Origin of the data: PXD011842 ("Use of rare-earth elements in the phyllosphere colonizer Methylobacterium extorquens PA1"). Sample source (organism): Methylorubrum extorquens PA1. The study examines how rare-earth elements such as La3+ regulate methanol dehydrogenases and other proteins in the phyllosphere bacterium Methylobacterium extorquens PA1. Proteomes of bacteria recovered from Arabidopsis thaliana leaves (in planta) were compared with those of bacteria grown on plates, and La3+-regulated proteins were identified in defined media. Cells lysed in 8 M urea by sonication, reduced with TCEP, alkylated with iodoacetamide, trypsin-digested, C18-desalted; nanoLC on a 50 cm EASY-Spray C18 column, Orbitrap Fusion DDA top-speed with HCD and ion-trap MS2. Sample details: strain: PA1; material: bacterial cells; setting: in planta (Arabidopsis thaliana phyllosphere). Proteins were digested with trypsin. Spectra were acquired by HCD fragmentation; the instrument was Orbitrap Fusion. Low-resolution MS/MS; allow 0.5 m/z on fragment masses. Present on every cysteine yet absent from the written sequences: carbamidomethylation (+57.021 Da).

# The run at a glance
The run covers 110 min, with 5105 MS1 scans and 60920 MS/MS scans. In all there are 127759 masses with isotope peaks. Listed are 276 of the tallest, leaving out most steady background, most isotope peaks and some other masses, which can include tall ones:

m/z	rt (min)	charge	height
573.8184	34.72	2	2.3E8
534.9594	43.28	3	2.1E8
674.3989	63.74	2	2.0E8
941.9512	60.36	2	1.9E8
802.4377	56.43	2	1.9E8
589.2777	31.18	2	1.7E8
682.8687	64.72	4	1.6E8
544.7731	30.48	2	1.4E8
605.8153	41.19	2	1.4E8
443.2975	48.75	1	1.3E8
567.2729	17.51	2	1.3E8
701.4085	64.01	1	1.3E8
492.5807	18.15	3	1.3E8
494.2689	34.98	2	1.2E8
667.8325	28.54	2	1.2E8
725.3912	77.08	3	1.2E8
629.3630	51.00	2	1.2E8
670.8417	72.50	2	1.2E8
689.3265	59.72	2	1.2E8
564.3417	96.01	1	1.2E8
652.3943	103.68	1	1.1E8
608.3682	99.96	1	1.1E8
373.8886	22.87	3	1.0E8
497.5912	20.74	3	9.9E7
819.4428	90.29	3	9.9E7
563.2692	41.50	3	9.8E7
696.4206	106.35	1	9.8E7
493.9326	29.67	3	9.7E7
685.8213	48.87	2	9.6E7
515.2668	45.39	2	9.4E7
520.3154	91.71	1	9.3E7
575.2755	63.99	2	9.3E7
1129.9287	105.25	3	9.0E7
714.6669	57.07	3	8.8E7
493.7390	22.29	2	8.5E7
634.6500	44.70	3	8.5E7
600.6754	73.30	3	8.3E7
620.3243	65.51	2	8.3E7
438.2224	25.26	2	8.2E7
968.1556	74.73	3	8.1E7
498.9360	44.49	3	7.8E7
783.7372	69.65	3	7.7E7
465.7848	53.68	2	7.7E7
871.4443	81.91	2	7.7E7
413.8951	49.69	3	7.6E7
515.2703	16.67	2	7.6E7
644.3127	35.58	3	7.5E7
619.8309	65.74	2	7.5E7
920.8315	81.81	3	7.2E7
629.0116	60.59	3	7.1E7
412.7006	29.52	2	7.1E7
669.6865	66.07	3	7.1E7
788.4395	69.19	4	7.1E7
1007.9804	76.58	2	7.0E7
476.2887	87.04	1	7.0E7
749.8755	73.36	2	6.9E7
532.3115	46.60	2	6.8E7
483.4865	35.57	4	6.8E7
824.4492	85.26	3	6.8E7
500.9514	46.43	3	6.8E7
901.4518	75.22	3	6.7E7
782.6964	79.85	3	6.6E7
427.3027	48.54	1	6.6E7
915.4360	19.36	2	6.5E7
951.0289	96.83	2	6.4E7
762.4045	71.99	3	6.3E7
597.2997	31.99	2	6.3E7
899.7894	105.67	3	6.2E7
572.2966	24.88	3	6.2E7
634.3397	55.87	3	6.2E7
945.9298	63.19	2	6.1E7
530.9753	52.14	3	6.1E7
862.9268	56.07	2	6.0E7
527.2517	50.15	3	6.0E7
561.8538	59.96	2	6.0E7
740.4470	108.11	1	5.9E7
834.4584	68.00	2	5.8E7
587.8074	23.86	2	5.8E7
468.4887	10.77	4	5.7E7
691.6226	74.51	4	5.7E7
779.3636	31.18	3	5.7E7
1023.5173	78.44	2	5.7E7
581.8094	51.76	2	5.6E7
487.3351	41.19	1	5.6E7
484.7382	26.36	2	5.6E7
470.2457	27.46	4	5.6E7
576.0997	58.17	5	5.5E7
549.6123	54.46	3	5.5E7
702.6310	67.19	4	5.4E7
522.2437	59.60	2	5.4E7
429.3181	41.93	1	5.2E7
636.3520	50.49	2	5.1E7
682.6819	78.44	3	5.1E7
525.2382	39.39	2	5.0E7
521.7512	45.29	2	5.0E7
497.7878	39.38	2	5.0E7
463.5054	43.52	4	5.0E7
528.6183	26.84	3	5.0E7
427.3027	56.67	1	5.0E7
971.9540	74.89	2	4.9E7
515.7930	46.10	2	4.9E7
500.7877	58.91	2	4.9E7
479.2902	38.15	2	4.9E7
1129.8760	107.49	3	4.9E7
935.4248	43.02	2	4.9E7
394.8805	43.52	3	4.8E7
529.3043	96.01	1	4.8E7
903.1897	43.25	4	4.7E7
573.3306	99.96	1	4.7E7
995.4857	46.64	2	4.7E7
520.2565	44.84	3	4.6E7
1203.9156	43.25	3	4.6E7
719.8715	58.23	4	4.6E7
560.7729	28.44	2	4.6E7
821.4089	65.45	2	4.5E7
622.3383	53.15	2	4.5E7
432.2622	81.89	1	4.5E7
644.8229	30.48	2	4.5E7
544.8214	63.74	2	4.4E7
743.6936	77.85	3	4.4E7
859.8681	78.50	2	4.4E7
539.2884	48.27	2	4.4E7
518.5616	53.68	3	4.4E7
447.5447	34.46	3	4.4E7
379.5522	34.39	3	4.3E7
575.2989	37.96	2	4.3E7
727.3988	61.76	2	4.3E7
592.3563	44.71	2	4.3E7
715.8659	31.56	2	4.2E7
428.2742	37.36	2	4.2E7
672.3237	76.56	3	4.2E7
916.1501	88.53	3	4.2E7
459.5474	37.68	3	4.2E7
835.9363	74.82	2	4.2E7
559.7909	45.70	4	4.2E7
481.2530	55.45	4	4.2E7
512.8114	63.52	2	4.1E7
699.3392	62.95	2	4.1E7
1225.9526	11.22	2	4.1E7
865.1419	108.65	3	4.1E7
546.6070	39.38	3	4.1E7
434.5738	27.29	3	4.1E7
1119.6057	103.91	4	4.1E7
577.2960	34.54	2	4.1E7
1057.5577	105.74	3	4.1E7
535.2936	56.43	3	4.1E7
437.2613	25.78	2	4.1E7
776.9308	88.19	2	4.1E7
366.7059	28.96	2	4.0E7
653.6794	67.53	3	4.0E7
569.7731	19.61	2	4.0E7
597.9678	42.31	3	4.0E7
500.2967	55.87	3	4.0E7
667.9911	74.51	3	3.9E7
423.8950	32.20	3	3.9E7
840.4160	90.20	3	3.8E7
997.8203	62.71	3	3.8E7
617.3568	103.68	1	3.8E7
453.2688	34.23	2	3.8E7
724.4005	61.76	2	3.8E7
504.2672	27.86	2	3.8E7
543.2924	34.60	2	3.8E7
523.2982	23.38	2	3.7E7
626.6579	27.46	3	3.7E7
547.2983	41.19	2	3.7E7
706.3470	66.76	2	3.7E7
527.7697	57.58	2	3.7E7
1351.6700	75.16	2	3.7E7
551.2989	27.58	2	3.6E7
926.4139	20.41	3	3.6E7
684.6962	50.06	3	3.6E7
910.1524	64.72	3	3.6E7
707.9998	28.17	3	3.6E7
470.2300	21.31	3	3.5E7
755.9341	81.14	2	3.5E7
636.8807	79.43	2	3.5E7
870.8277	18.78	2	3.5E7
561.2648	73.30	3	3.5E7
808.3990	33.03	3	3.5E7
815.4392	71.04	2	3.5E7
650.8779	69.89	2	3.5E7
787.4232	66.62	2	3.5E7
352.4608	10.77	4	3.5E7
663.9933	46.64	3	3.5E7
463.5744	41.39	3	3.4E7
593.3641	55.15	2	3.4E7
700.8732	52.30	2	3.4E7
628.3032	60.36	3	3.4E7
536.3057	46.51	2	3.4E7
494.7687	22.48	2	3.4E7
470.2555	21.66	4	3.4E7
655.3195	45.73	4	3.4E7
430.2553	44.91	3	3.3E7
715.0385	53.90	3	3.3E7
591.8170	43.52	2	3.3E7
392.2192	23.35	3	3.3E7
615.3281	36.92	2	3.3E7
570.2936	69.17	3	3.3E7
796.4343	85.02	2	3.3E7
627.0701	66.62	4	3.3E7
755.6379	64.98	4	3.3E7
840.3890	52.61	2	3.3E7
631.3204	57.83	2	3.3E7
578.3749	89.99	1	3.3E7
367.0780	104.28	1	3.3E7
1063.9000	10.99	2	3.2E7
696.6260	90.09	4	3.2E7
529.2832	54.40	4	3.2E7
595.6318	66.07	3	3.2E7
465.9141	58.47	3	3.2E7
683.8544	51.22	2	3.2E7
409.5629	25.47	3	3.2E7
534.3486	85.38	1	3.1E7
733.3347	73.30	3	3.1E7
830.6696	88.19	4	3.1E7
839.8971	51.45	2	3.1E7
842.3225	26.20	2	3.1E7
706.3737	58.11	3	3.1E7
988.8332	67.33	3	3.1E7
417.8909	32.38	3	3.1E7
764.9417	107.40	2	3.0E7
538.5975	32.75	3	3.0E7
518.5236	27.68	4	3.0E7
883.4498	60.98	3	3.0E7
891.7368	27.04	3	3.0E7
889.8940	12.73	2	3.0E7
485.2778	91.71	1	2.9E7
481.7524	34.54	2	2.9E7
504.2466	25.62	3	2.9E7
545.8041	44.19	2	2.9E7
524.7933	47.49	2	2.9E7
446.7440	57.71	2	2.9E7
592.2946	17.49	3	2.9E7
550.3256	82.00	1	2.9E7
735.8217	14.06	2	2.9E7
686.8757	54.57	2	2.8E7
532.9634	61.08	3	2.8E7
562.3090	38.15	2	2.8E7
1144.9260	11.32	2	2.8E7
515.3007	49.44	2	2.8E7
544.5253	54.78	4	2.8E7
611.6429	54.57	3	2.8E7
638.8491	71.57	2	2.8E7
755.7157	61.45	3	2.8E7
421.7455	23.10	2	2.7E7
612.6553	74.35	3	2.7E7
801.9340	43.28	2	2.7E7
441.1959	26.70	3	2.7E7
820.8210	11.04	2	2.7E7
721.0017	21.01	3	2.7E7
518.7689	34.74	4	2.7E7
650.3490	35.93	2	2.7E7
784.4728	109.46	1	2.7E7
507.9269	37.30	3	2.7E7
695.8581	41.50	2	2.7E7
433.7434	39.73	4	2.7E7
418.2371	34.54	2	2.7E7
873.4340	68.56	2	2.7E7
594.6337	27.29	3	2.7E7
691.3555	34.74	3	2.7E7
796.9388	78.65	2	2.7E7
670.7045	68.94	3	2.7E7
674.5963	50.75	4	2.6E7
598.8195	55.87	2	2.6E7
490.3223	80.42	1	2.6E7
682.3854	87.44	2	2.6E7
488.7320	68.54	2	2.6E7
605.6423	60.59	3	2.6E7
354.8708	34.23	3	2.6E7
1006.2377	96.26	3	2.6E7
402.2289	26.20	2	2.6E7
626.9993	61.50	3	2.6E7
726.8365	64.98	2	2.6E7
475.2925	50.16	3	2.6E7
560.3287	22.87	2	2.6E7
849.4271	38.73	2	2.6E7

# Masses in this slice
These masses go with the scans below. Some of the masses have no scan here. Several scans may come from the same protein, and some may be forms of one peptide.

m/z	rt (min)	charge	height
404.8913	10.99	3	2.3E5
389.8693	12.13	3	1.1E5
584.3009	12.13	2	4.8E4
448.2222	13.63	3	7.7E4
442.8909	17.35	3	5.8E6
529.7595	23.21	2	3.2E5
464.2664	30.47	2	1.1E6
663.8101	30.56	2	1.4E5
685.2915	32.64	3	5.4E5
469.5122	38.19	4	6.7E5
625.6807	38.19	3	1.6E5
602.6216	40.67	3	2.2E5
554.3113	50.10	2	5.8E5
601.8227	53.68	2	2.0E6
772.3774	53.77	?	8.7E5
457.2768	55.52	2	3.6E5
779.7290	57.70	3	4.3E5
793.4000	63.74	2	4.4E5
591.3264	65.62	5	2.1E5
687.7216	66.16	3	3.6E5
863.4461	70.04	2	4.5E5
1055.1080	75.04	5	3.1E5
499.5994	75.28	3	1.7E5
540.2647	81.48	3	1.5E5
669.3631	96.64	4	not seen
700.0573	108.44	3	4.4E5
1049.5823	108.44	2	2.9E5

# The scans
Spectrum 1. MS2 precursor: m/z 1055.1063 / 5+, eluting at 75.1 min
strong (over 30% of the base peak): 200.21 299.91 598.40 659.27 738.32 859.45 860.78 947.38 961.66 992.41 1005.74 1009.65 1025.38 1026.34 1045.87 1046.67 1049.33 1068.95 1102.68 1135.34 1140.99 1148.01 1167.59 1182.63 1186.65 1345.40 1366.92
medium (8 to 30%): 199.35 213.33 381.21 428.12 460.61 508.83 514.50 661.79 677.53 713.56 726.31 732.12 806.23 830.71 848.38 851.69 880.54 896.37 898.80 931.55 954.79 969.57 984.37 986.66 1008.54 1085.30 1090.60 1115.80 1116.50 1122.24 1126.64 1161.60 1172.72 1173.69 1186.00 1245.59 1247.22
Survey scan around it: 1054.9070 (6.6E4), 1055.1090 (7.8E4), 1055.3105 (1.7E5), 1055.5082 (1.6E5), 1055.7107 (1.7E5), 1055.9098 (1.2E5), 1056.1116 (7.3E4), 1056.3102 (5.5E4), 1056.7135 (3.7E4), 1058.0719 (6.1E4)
Proposed peptides: no reliable match

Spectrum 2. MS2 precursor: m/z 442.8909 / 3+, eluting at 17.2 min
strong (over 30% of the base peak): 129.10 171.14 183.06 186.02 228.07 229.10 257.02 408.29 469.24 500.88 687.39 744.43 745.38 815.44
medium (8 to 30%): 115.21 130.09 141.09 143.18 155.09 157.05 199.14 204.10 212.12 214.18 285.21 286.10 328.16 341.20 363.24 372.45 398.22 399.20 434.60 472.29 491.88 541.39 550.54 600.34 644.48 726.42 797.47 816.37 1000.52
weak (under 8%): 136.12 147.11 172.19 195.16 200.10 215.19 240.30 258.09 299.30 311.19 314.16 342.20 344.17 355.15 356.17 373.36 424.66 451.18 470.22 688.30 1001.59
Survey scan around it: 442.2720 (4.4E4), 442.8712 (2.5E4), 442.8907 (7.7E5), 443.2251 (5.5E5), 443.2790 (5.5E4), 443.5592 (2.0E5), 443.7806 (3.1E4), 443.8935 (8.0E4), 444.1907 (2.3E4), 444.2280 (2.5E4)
Proposed peptides:
1. GAVVGGAAGSMAGHGK	near certain, 99%
Marked peaks: 129.10 (b2), 147.11 (y1), 171.14 (y3(2+)), 204.10 (y2), 228.07 (b3), 299.30 (a4), 341.20 (y3), 344.17 (y7(2+)), 355.15 (b10-H2O(2+)), 398.22 (y4), 408.29 (y9(2+)), 469.24 (y5), 470.22 (y5 13C), 472.29 (y11(2+)), 491.88 (y12-H2O(2+)), 500.88 (y12(2+)), 541.39 (y13-H2O(2+)), 550.54 (y13(2+)), 600.34 (y6), 687.39 (y7), 688.30 (y7 13C), 726.42 (y8-H2O), 744.43 (y8), 745.38 (y8 13C), 815.44 (y9), 816.37 (y9 13C), 1000.52 (y12), 1001.59 (y12 13C)

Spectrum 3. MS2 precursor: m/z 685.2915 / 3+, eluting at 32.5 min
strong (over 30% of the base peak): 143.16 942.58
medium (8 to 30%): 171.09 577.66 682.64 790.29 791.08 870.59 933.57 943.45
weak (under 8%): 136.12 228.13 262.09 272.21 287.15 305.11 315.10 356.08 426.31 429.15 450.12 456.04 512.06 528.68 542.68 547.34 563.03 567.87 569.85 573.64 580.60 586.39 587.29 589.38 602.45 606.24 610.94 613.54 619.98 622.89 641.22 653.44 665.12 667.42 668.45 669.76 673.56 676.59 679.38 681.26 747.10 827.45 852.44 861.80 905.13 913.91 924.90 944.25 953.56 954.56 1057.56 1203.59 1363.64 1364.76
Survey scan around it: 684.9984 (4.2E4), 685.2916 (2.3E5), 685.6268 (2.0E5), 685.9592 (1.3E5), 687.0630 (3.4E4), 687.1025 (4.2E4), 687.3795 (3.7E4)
Proposed peptides: unknown

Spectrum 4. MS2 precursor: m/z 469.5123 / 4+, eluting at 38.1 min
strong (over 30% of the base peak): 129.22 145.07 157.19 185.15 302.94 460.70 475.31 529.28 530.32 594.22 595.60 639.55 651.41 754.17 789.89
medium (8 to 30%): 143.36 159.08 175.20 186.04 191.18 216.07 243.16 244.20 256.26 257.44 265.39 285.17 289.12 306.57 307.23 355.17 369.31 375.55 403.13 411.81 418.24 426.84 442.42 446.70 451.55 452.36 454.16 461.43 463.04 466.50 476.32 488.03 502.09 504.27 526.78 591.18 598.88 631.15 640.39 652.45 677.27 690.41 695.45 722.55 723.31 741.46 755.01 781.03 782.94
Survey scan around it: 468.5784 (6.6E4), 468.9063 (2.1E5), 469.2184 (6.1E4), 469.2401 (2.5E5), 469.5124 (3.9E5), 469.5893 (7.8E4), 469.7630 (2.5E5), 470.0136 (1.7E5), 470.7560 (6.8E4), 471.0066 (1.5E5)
Proposed peptides:
1. IALATQPHAACLVPEKR	near certain, 99%
Marked peaks: 157.19 (a2 or y1-H2O), 175.20 (y1), 185.15 (b2), 285.17 (y2-H2O), 302.94 (y2), 369.31 (b4), 488.03 (b10(2+)), 529.28 (y4), 530.32 (y4 13C), 639.55 (y11(2+)), 695.45 (b7), 722.55 (b14(2+)), 741.46 (y6), 754.17 (y13(2+)), 789.89 (y14(2+))

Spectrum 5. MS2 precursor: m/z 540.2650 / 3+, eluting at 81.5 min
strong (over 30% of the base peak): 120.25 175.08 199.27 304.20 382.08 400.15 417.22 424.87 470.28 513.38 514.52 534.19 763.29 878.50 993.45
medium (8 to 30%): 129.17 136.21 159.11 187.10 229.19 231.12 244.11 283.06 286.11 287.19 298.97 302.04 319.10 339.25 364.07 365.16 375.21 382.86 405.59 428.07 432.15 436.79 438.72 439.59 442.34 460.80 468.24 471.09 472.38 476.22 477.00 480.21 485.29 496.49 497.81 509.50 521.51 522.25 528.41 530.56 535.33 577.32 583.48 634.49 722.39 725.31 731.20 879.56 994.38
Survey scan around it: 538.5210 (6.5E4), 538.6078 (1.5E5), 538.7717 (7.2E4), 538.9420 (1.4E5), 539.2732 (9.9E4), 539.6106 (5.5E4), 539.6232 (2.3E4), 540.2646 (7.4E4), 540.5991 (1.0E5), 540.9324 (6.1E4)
Proposed peptides:
1. (+42.01)-MLLVDADPEAM(+15.99)ISR	toss-up, 45%
Marked peaks: 175.08 (y1), 244.11 (y2-H2O), 287.19 (b2), 375.21 (y3), 400.15 (b3), 522.25 (y4), 534.19 (precursor-H2O(3+)), 722.39 (y6)

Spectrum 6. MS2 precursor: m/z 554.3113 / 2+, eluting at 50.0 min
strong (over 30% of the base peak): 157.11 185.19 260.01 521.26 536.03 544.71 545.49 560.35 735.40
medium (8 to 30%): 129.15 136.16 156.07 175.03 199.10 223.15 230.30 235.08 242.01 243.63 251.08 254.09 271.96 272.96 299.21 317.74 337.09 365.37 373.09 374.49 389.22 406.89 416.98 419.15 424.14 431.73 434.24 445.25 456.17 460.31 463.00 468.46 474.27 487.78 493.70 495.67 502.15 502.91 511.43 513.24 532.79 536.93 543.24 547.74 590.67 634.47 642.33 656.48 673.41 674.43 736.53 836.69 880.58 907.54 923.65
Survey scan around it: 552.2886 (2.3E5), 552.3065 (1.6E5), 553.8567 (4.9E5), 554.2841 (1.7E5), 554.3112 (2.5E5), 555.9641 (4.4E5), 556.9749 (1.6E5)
Proposed peptides: none found

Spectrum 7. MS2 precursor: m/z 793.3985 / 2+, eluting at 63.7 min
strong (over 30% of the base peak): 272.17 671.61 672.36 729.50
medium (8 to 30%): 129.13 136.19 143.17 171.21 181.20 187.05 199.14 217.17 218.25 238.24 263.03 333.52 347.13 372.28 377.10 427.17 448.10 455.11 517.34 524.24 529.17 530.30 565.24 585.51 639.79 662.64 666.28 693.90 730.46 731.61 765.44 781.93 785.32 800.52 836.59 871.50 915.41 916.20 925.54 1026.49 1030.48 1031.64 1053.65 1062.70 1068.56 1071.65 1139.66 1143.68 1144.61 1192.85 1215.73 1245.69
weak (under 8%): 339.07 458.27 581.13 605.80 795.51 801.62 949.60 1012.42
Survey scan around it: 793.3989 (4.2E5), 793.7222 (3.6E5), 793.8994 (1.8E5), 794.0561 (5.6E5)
Proposed peptides:
1. MIPTIDDAPDGIATR	near certain, 99%
Marked peaks: 217.17 (a2), 347.13 (y3), 458.27 (y9(2+)), 517.34 (y5), 671.61 (y13(2+) or b6), 729.50 (y7), 730.46 (y7 13C), 800.52 (y8), 801.62 (y8 13C), 915.41 (y9), 1012.42 (y10-H2O), 1030.48 (y10), 1143.68 (y11)

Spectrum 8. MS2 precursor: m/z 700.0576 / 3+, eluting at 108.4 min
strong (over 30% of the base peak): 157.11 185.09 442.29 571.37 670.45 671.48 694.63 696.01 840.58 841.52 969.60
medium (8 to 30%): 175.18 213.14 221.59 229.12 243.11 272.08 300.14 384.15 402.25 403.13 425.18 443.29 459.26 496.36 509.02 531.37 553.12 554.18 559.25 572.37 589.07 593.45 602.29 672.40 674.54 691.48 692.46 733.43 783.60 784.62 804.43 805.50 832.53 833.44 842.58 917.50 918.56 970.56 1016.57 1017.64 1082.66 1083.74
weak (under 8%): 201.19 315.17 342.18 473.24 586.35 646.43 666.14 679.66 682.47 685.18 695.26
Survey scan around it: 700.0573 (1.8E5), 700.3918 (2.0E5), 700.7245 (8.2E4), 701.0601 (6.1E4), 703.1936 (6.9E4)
Proposed peptides:
1. AISDAGAFAIVLEGIVEPVAR	near certain, 99%
Marked peaks: 157.11 (y1-H2O or a2), 175.18 (y1), 185.09 (b2), 272.08 (b3), 442.29 (y4), 443.29 (y4 13C), 459.26 (b10(2+)), 509.02 (b11(2+)), 571.37 (y5), 572.37 (y5 13C), 586.35 (b7), 670.45 (y6), 671.48 (y6 13C), 733.43 (b8), 783.60 (y7), 784.62 (y7 13C), 804.43 (b9), 805.50 (b9 13C), 840.58 (y8), 841.52 (y8 13C), 917.50 (b10), 918.56 (b10 13C), 969.60 (y9), 970.56 (y9 13C), 1016.57 (b11), 1017.64 (b11 13C), 1082.66 (y10), 1083.74 (y10 13C)

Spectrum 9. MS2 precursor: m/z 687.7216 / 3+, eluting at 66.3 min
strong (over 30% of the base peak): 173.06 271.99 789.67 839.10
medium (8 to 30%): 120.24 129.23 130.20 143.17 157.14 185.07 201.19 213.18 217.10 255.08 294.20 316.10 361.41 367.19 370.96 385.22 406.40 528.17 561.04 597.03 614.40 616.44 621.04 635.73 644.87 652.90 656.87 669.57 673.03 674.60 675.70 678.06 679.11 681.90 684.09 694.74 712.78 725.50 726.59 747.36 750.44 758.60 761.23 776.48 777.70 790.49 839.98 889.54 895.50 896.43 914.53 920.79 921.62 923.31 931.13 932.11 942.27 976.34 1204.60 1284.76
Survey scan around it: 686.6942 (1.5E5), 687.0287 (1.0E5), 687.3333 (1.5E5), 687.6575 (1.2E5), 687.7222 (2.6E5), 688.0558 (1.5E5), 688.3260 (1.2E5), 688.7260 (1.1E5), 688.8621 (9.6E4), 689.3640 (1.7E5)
Proposed peptides:
1. SIALVGASANPARPSYIVFK	near certain, 99%
Marked peaks: 120.24 (imm F), 129.23 (y1-H2O), 173.06 (a2), 201.19 (b2), 271.99 (b3), 294.20 (y2), 367.19 (b4-H2O), 385.22 (b4), 669.57 (y5), 725.50 (y13(2+)), 761.23 (y14(2+)), 789.67 (y15(2+)), 839.10 (y16(2+)), 895.50 (y17(2+)), 931.13 (y18(2+))

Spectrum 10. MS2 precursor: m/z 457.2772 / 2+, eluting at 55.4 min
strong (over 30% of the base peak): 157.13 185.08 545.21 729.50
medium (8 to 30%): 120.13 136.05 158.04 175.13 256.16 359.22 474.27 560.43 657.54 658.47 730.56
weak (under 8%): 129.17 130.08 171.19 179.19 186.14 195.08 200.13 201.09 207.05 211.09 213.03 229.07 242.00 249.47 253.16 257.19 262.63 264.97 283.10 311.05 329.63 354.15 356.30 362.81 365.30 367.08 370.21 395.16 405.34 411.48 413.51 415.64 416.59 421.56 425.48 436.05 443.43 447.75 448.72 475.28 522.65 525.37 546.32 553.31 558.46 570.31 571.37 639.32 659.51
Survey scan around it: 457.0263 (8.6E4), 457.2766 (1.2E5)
Proposed peptides:
1. AIALADLAR	near certain, 99%
Marked peaks: 157.13 (a2), 175.13 (y1), 185.08 (b2), 256.16 (b3), 359.22 (y3), 474.27 (y4), 475.28 (y4 13C), 545.21 (y5), 546.32 (y5 13C), 658.47 (y6), 659.51 (y6 13C), 729.50 (y7), 730.56 (y7 13C)

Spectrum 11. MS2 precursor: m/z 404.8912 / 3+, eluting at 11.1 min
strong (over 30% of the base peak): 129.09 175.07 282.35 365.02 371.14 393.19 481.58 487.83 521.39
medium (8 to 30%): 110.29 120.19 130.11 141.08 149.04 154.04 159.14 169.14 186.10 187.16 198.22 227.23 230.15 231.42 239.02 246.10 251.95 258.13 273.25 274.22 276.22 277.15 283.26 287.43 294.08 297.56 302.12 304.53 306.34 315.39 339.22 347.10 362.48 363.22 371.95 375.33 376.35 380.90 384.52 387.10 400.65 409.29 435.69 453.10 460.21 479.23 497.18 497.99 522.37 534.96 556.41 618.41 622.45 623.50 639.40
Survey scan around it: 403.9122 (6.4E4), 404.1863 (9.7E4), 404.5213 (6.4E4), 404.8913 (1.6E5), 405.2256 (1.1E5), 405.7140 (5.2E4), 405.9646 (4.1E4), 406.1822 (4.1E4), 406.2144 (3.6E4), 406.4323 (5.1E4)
Proposed peptides:
1. THRPVTGAFAR	near certain, 99%
Marked peaks: 175.07 (y1), 239.02 (b2), 246.10 (y2), 371.14 (y10(3+)), 393.19 (y3), 487.83 (y9(2+)), 521.39 (y5), 522.37 (y5 13C), 556.41 (y10(2+)), 622.45 (y6)

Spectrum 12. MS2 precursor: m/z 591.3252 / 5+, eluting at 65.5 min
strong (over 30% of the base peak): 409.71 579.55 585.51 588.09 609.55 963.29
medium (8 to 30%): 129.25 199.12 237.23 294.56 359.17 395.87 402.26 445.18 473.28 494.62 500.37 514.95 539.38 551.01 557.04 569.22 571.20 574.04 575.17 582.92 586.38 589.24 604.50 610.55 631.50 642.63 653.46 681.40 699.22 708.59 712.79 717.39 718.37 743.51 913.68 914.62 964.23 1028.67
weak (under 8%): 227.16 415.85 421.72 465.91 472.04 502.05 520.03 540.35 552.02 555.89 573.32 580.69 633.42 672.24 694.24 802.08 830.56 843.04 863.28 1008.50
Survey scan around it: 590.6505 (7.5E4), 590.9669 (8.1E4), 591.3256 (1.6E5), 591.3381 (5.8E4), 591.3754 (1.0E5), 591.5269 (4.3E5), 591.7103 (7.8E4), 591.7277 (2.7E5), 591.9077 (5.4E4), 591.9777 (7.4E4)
Proposed peptides:
1. IRPGDAAHAILDRVPQDVPTLEDAKVR	near certain, 99%
Marked peaks: 237.23 (y4(2+)), 359.17 (y6(2+)), 402.26 (y3), 409.71 (b8(2+)), 415.85 (y7(2+)), 445.18 (b9(2+)), 473.28 (y4), 502.05 (b10(2+)), 514.95 (y9(2+)), 539.38 (b5), 571.20 (b16(3+) or y5-NH3), 609.55 (b17(3+)), 642.63 (b18(3+)), 681.40 (b7), 694.24 (b13(2+)), 708.59 (b20(3+)), 717.39 (y6), 718.37 (y6 13C), 743.51 (b14(2+)), 830.56 (y7), 913.68 (b17(2+)), 963.29 (b18(2+)), 1028.67 (y9)

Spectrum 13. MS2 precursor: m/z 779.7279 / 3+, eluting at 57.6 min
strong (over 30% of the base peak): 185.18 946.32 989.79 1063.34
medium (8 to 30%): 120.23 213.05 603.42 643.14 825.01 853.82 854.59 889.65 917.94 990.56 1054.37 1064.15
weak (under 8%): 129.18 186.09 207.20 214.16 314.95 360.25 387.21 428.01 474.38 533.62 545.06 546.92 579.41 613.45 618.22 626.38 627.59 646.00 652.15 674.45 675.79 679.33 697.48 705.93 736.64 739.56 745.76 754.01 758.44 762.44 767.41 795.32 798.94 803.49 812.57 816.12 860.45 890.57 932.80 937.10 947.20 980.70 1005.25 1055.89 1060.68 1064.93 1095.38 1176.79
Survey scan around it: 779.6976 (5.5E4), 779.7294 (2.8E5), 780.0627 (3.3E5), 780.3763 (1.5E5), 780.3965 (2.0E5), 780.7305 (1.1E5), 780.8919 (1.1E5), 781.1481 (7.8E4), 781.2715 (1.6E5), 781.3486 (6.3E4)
Proposed peptides:
1. LVFSGGAGSTREDAVSEAEIVSR	near certain, 99%
Marked peaks: 120.23 (imm F), 185.18 (a2), 213.05 (b2), 360.25 (b3), 474.38 (y4), 603.42 (y5), 674.45 (y6), 758.44 (b9-H2O), 803.49 (y7), 825.01 (y15(2+)), 853.82 (y16(2+)), 917.94 (y18(2+)), 946.32 (y19(2+)), 989.79 (y20(2+)), 1054.37 (y21-H2O(2+) or y21-NH3(2+)), 1060.68 (y10), 1063.34 (y21(2+))

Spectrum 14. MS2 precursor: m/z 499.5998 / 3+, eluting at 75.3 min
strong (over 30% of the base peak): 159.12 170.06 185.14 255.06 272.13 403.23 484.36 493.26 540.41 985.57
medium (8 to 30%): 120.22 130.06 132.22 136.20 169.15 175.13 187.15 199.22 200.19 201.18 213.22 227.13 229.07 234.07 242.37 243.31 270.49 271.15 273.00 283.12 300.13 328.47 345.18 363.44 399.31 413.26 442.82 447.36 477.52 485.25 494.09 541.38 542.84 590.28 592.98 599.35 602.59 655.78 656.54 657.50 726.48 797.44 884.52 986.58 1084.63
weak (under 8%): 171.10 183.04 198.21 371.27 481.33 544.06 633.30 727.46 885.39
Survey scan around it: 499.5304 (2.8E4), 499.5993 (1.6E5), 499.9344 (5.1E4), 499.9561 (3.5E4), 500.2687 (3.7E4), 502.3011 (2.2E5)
Proposed peptides:
1. WLLVTSAWHMPR	near certain, 99%
Marked peaks: 159.12 (imm W), 175.13 (y1), 272.13 (y2), 300.13 (b2), 399.31 (y6(2+)), 403.23 (y3), 413.26 (b3), 442.82 (y7(2+)), 484.36 (y8-H2O(2+) or a4), 493.26 (y8(2+)), 540.41 (y4), 541.38 (y4 13C), 542.84 (y9(2+)), 599.35 (y10(2+)), 655.78 (y11(2+)), 726.48 (y5), 727.46 (y5 13C), 797.44 (y6), 884.52 (y7), 885.39 (y7 13C), 985.57 (y8), 986.58 (y8 13C), 1084.63 (y9)

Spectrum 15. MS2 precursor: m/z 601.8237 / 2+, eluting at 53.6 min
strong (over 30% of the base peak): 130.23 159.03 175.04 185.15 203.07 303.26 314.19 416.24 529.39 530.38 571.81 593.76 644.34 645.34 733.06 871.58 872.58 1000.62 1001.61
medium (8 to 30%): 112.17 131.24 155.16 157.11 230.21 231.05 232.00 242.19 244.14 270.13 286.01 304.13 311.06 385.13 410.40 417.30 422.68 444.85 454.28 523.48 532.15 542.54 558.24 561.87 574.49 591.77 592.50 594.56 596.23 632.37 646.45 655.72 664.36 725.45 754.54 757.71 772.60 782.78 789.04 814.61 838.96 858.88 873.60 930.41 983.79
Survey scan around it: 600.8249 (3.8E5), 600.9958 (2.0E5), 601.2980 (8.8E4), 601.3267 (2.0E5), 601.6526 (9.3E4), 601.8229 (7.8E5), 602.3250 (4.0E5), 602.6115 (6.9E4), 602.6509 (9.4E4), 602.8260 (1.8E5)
Proposed peptides:
1. TTEGGLDIIAGR	near certain, 99%
Marked peaks: 157.11 (y1-H2O), 175.04 (y1 or a2), 185.15 (b2-H2O), 203.07 (b2), 303.26 (y3), 314.19 (b3-H2O), 416.24 (y4), 417.30 (y4 13C), 529.39 (y5), 644.34 (y6), 757.71 (y7), 814.61 (y8), 871.58 (y9), 1000.62 (y10), 1001.61 (y10 13C)

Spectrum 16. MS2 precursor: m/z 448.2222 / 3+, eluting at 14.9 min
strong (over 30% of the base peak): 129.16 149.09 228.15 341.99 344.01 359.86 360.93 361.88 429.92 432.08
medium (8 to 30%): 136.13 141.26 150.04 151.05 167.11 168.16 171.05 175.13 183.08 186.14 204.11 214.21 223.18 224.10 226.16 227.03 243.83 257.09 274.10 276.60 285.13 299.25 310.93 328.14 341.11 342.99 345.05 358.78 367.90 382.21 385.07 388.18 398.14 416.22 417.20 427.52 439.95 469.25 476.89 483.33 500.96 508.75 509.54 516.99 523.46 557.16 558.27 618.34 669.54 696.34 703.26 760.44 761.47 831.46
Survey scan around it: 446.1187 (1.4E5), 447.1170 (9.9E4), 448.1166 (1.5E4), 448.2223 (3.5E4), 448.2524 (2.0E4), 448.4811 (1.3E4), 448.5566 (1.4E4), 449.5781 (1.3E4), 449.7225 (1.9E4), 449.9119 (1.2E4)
Against scan 2, the neutral mass is about 15.99 Da heavier. Recurring here: scan 2's b2, b3, y2, y3, y4 and y5. Shifted by that mass, divided by the ion's charge: scan 2's y7 to 703.26, y8 to 760.44, y9 to 831.46, y9(2+) to 416.22, y12(2+) to 508.75.
Proposed peptides:
1. GAVVGGAAGSM(+15.99)AGHGK	near certain, 99%
Marked peaks: 129.16 (b2), 204.11 (y2), 228.15 (b3), 341.11 (y3), 398.14 (y4), 416.22 (y9(2+)), 469.25 (y5), 508.75 (y12(2+)), 558.27 (y13(2+)), 703.26 (y7), 760.44 (y8), 761.47 (y8 13C), 831.46 (y9)

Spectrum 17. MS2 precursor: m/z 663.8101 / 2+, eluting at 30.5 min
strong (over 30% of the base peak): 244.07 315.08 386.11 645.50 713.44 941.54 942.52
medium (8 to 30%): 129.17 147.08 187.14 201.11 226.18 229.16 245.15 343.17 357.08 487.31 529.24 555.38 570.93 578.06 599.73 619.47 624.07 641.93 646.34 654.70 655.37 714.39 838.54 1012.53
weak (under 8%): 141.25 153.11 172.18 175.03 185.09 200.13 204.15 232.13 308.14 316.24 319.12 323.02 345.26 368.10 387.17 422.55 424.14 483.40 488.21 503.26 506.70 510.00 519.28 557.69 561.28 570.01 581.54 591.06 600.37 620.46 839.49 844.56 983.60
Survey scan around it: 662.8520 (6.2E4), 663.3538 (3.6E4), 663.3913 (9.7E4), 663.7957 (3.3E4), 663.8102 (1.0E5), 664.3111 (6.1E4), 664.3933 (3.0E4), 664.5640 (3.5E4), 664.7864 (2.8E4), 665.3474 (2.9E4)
Proposed peptides:
1. ADQAPMPSPAEGR	near certain, 99%
Marked peaks: 175.03 (y1), 187.14 (b2), 232.13 (y2), 315.08 (b3), 343.17 (y3-H2O), 368.10 (b4-H2O), 386.11 (b4), 387.17 (b4 13C), 483.40 (b5), 529.24 (y5), 570.93 (y11(2+)), 619.47 (y12-H2O(2+)), 654.70 (precursor-H2O(2+)), 713.44 (y7), 714.39 (y7 13C), 844.56 (y8), 941.54 (y9), 942.52 (y9 13C), 1012.53 (y10)

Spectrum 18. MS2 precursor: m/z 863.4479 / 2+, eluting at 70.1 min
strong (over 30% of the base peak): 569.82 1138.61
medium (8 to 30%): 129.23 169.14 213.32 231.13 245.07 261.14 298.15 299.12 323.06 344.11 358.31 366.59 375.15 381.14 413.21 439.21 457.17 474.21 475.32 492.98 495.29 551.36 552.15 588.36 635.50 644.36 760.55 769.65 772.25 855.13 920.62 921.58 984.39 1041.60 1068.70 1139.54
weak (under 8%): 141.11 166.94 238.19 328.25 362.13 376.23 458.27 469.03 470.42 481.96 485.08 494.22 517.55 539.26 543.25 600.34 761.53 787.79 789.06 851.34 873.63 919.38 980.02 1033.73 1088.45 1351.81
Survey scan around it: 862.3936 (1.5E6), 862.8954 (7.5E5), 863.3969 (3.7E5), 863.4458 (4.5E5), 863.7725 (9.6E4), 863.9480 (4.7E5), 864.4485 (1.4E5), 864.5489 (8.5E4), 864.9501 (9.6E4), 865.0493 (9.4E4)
Proposed peptides:
1. LLTEMPGPDGDAVAAIR	very likely, 90%
Marked peaks: 328.25 (b3), 413.21 (y4-NH3), 439.21 (b4-H2O), 457.17 (b4), 492.98 (y10(2+)), 569.82 (y12(2+)), 588.36 (b5), 600.34 (y6), 635.50 (y13(2+)), 772.25 (y8), 984.39 (y10), 1041.60 (y11), 1138.61 (y12), 1139.54 (y12 13C)

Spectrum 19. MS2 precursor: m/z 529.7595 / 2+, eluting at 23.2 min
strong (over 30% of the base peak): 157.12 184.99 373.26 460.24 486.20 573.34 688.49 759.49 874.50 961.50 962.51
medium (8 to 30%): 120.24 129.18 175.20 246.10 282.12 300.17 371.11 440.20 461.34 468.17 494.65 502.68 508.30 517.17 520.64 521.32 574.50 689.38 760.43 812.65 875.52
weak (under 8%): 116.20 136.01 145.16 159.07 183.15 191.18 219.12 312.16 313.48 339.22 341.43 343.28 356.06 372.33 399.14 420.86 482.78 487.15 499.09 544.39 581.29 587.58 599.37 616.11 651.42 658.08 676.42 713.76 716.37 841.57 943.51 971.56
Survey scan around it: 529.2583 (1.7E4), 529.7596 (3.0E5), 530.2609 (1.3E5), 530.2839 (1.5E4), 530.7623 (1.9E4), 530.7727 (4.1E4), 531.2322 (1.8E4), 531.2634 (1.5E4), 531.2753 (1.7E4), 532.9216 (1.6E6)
Proposed peptides:
1. PSDADLSPTR	near certain, 99%
Marked peaks: 157.12 (a2), 175.20 (y1), 184.99 (b2), 282.12 (b3-H2O), 300.17 (b3), 343.28 (a4), 371.11 (b4), 373.26 (y3), 460.24 (y4), 461.34 (y4 13C), 468.17 (b5-H2O), 486.20 (b5), 487.15 (b5 13C), 520.64 (precursor-H2O(2+)), 573.34 (y5), 574.50 (y5 13C), 581.29 (b6-H2O), 599.37 (b6), 688.49 (y6), 689.38 (y6 13C), 759.49 (y7), 760.43 (y7 13C), 874.50 (y8), 875.52 (y8 13C), 943.51 (y9-H2O), 961.50 (y9), 962.51 (y9 13C)

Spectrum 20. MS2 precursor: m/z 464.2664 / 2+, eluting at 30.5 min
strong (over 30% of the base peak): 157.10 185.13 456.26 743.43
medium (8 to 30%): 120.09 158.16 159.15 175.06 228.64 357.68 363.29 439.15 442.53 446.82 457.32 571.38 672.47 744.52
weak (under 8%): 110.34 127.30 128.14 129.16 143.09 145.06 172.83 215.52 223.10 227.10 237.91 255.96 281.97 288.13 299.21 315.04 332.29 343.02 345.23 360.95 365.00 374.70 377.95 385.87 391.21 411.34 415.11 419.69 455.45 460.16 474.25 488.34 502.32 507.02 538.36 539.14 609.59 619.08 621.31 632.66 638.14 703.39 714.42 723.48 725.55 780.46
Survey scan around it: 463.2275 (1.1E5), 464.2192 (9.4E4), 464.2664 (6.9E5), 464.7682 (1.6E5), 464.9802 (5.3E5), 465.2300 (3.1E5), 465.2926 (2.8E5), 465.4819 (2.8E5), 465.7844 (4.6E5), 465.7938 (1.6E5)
Proposed peptides:
1. AIATDPAIR	near certain, 99%
Marked peaks: 157.10 (a2 or y1-H2O), 175.06 (y1), 185.13 (b2), 228.64 (y4(2+)), 288.13 (y2), 363.29 (y7-H2O(2+)), 456.26 (y4), 457.32 (y4 13C), 571.38 (y5), 672.47 (y6), 743.43 (y7), 744.52 (y7 13C)

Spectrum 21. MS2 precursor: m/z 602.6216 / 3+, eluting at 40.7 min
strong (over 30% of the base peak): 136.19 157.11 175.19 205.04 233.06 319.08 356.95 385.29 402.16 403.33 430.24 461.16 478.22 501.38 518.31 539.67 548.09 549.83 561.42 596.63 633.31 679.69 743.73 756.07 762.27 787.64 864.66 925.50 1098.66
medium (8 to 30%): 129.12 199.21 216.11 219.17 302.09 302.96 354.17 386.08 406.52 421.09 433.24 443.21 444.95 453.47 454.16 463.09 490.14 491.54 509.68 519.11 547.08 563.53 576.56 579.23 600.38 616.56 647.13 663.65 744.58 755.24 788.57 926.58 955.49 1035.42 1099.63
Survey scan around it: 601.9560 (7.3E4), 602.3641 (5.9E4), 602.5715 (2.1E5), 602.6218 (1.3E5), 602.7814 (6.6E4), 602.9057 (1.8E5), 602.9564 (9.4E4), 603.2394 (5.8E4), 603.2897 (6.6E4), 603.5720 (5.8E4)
Proposed peptides:
1. TMSESATPHFVQVSER	near certain, 99%
Marked peaks: 157.11 (y1-H2O), 175.19 (y1), 205.04 (a2), 233.06 (b2), 302.09 (b3-H2O), 453.47 (y12(3+)), 490.14 (y4), 501.38 (y8(2+)), 549.83 (y9(2+)), 579.23 (a6), 600.38 (y10(2+) or y5-H2O), 679.69 (y12(2+)), 743.73 (y13(2+)), 787.64 (y14(2+)), 864.66 (y7), 1098.66 (y9), 1099.63 (y9 13C)

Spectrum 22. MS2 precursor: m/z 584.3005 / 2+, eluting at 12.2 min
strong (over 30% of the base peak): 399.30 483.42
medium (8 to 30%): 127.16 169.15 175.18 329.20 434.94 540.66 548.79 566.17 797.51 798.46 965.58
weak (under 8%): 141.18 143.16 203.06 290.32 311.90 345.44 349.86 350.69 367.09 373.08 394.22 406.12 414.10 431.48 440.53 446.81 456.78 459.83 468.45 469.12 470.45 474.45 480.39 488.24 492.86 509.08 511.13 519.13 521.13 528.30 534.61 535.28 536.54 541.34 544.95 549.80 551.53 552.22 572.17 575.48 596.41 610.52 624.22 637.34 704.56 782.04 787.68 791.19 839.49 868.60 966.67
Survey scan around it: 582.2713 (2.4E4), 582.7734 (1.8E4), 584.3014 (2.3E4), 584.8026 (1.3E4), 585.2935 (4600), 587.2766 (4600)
Proposed peptides:
1. AMPAPQKDGPR	near certain, 99%
Marked peaks: 175.18 (y1 or a2), 203.06 (b2), 329.20 (y3), 399.30 (y7(2+)), 434.94 (y8(2+)), 483.42 (y9(2+)), 548.79 (y10(2+)), 596.41 (b6), 797.51 (y7), 798.46 (y7 13C), 839.49 (b8), 868.60 (y8), 965.58 (y9), 966.67 (y9 13C)

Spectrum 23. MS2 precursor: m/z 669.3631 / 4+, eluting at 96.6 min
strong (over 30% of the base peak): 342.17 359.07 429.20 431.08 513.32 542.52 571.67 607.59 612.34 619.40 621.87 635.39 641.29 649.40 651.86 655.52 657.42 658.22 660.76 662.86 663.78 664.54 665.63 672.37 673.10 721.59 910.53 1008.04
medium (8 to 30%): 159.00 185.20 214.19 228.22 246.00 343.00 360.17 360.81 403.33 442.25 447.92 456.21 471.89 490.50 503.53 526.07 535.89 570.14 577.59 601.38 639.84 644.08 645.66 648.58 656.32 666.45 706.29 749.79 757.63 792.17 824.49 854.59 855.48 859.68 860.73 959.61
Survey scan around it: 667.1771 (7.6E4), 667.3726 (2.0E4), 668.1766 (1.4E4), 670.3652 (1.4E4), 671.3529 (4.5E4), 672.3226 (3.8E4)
Proposed peptides:
1. VSLNVFPVVGHVWQFAHSVVPEAR	very likely, 90%
Marked peaks: 159.00 (imm W), 228.22 (y2-H2O), 246.00 (y2), 447.92 (y8(2+)), 513.32 (b5), 672.37 (y18(3+)), 721.59 (y19(3+)), 757.63 (y7 or b7), 860.73 (y15(2+)), 959.61 (y17(2+) or b17(2+)), 1008.04 (y18(2+))

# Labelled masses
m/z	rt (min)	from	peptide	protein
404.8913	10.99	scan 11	THRPVTGAFAR	Alpha/beta hydrolase (A0AAX3WF01)
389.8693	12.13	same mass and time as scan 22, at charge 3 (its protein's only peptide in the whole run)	AMPAPQKDGPR	infC (rests on one peptide)
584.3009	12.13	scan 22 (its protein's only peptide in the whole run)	AMPAPQKDGPR	infC (rests on one peptide)
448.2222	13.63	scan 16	GAVVGGAAGSM(+15.99)AGHGK	DUF6894 domain-containing protein (A0A2N9AX14)
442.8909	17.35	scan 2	GAVVGGAAGSMAGHGK	DUF6894 domain-containing protein (A0A2N9AX14)
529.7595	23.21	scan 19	PSDADLSPTR	glyQ
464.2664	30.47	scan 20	AIATDPAIR	panB
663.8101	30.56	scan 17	ADQAPMPSPAEGR	Phosphate transporter (A0A1S1NWF5)
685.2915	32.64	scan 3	unlabelled	-
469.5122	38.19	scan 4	IALATQPHAACLVPEKR	pdxJ
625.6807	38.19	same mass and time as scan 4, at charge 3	IALATQPHAACLVPEKR	pdxJ
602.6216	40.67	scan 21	TMSESATPHFVQVSER	Phosphate transporter (A0A1S1NWF5)
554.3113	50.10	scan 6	unlabelled	-
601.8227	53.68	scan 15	TTEGGLDIIAGR	pdxJ
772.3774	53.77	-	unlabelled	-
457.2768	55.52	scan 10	AIALADLAR	YdcF family protein (A0AAX3WPI3)
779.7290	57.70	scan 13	LVFSGGAGSTREDAVSEAEIVSR	YdcF family protein (A0AAX3WPI3)
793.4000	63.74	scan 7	MIPTIDDAPDGIATR	CoA Binding Domain protein (A0A1S1P6M1)
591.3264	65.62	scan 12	IRPGDAAHAILDRVPQDVPTLEDAKVR	Uncharacterized protein (A0A2N9AYT4)
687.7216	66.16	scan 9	SIALVGASANPARPSYIVFK	CoA Binding Domain protein (A0A1S1P6M1)
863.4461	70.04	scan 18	LLTEMPGPDGDAVAAIR	cobU
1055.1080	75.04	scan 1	unlabelled	-
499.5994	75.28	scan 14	WLLVTSAWHMPR	YdcF family protein (A0AAX3WPI3)
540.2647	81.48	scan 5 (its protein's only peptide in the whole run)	(+42.01)-MLLVDADPEAM(+15.99)ISR (only a guess)	Uncharacterized protein (A0A1S1P2B9), if the peptide is right (rests on one peptide)
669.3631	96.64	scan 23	VSLNVFPVVGHVWQFAHSVVPEAR	Alpha/beta hydrolase (A0AAX3WF01)
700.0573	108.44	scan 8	AISDAGAFAIVLEGIVEPVAR	panB
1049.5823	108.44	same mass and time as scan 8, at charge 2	AISDAGAFAIVLEGIVEPVAR	panB

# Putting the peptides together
- Scans 4 and 15: 2 peptides of Pyridoxine 5'-phosphate synthase (pdxJ, A0A2N9AS72, Methylorubrum extorquens). These scans cover residues 81-97 and 101-112 of its 249 residues.
- Scans 7 and 9: 2 peptides of CoA Binding Domain protein (BK022_13445, A0A1S1P6M1, Methylorubrum extorquens). These scans cover residues 7-21 and 39-58 of its 193 residues.
- Scans 8 and 20: 2 peptides of 3-methyl-2-oxobutanoate hydroxymethyltransferase (panB, A9W3L5, Methylorubrum extorquens). These scans cover residues 176-205 of its 274 residues.
- Scans 10, 13 and 14: 3 peptides of YdcF family protein (KEC54_16695, A0AAX3WPI3, Methylorubrum extorquens). These scans cover residues 110-118, 125-147 and 187-198 of its 265 residues.
- Scans 11 and 23: 2 peptides of Alpha/beta hydrolase (KEC54_00415, A0AAX3WF01, Methylorubrum extorquens). These scans cover residues 98-108 and 266-289 of its 312 residues.
- Scans 17 and 21: 2 peptides of Phosphate transporter (BK022_21985, A0A1S1NWF5, Methylorubrum extorquens). These scans cover residues 301-316 and 325-337 of its 546 residues.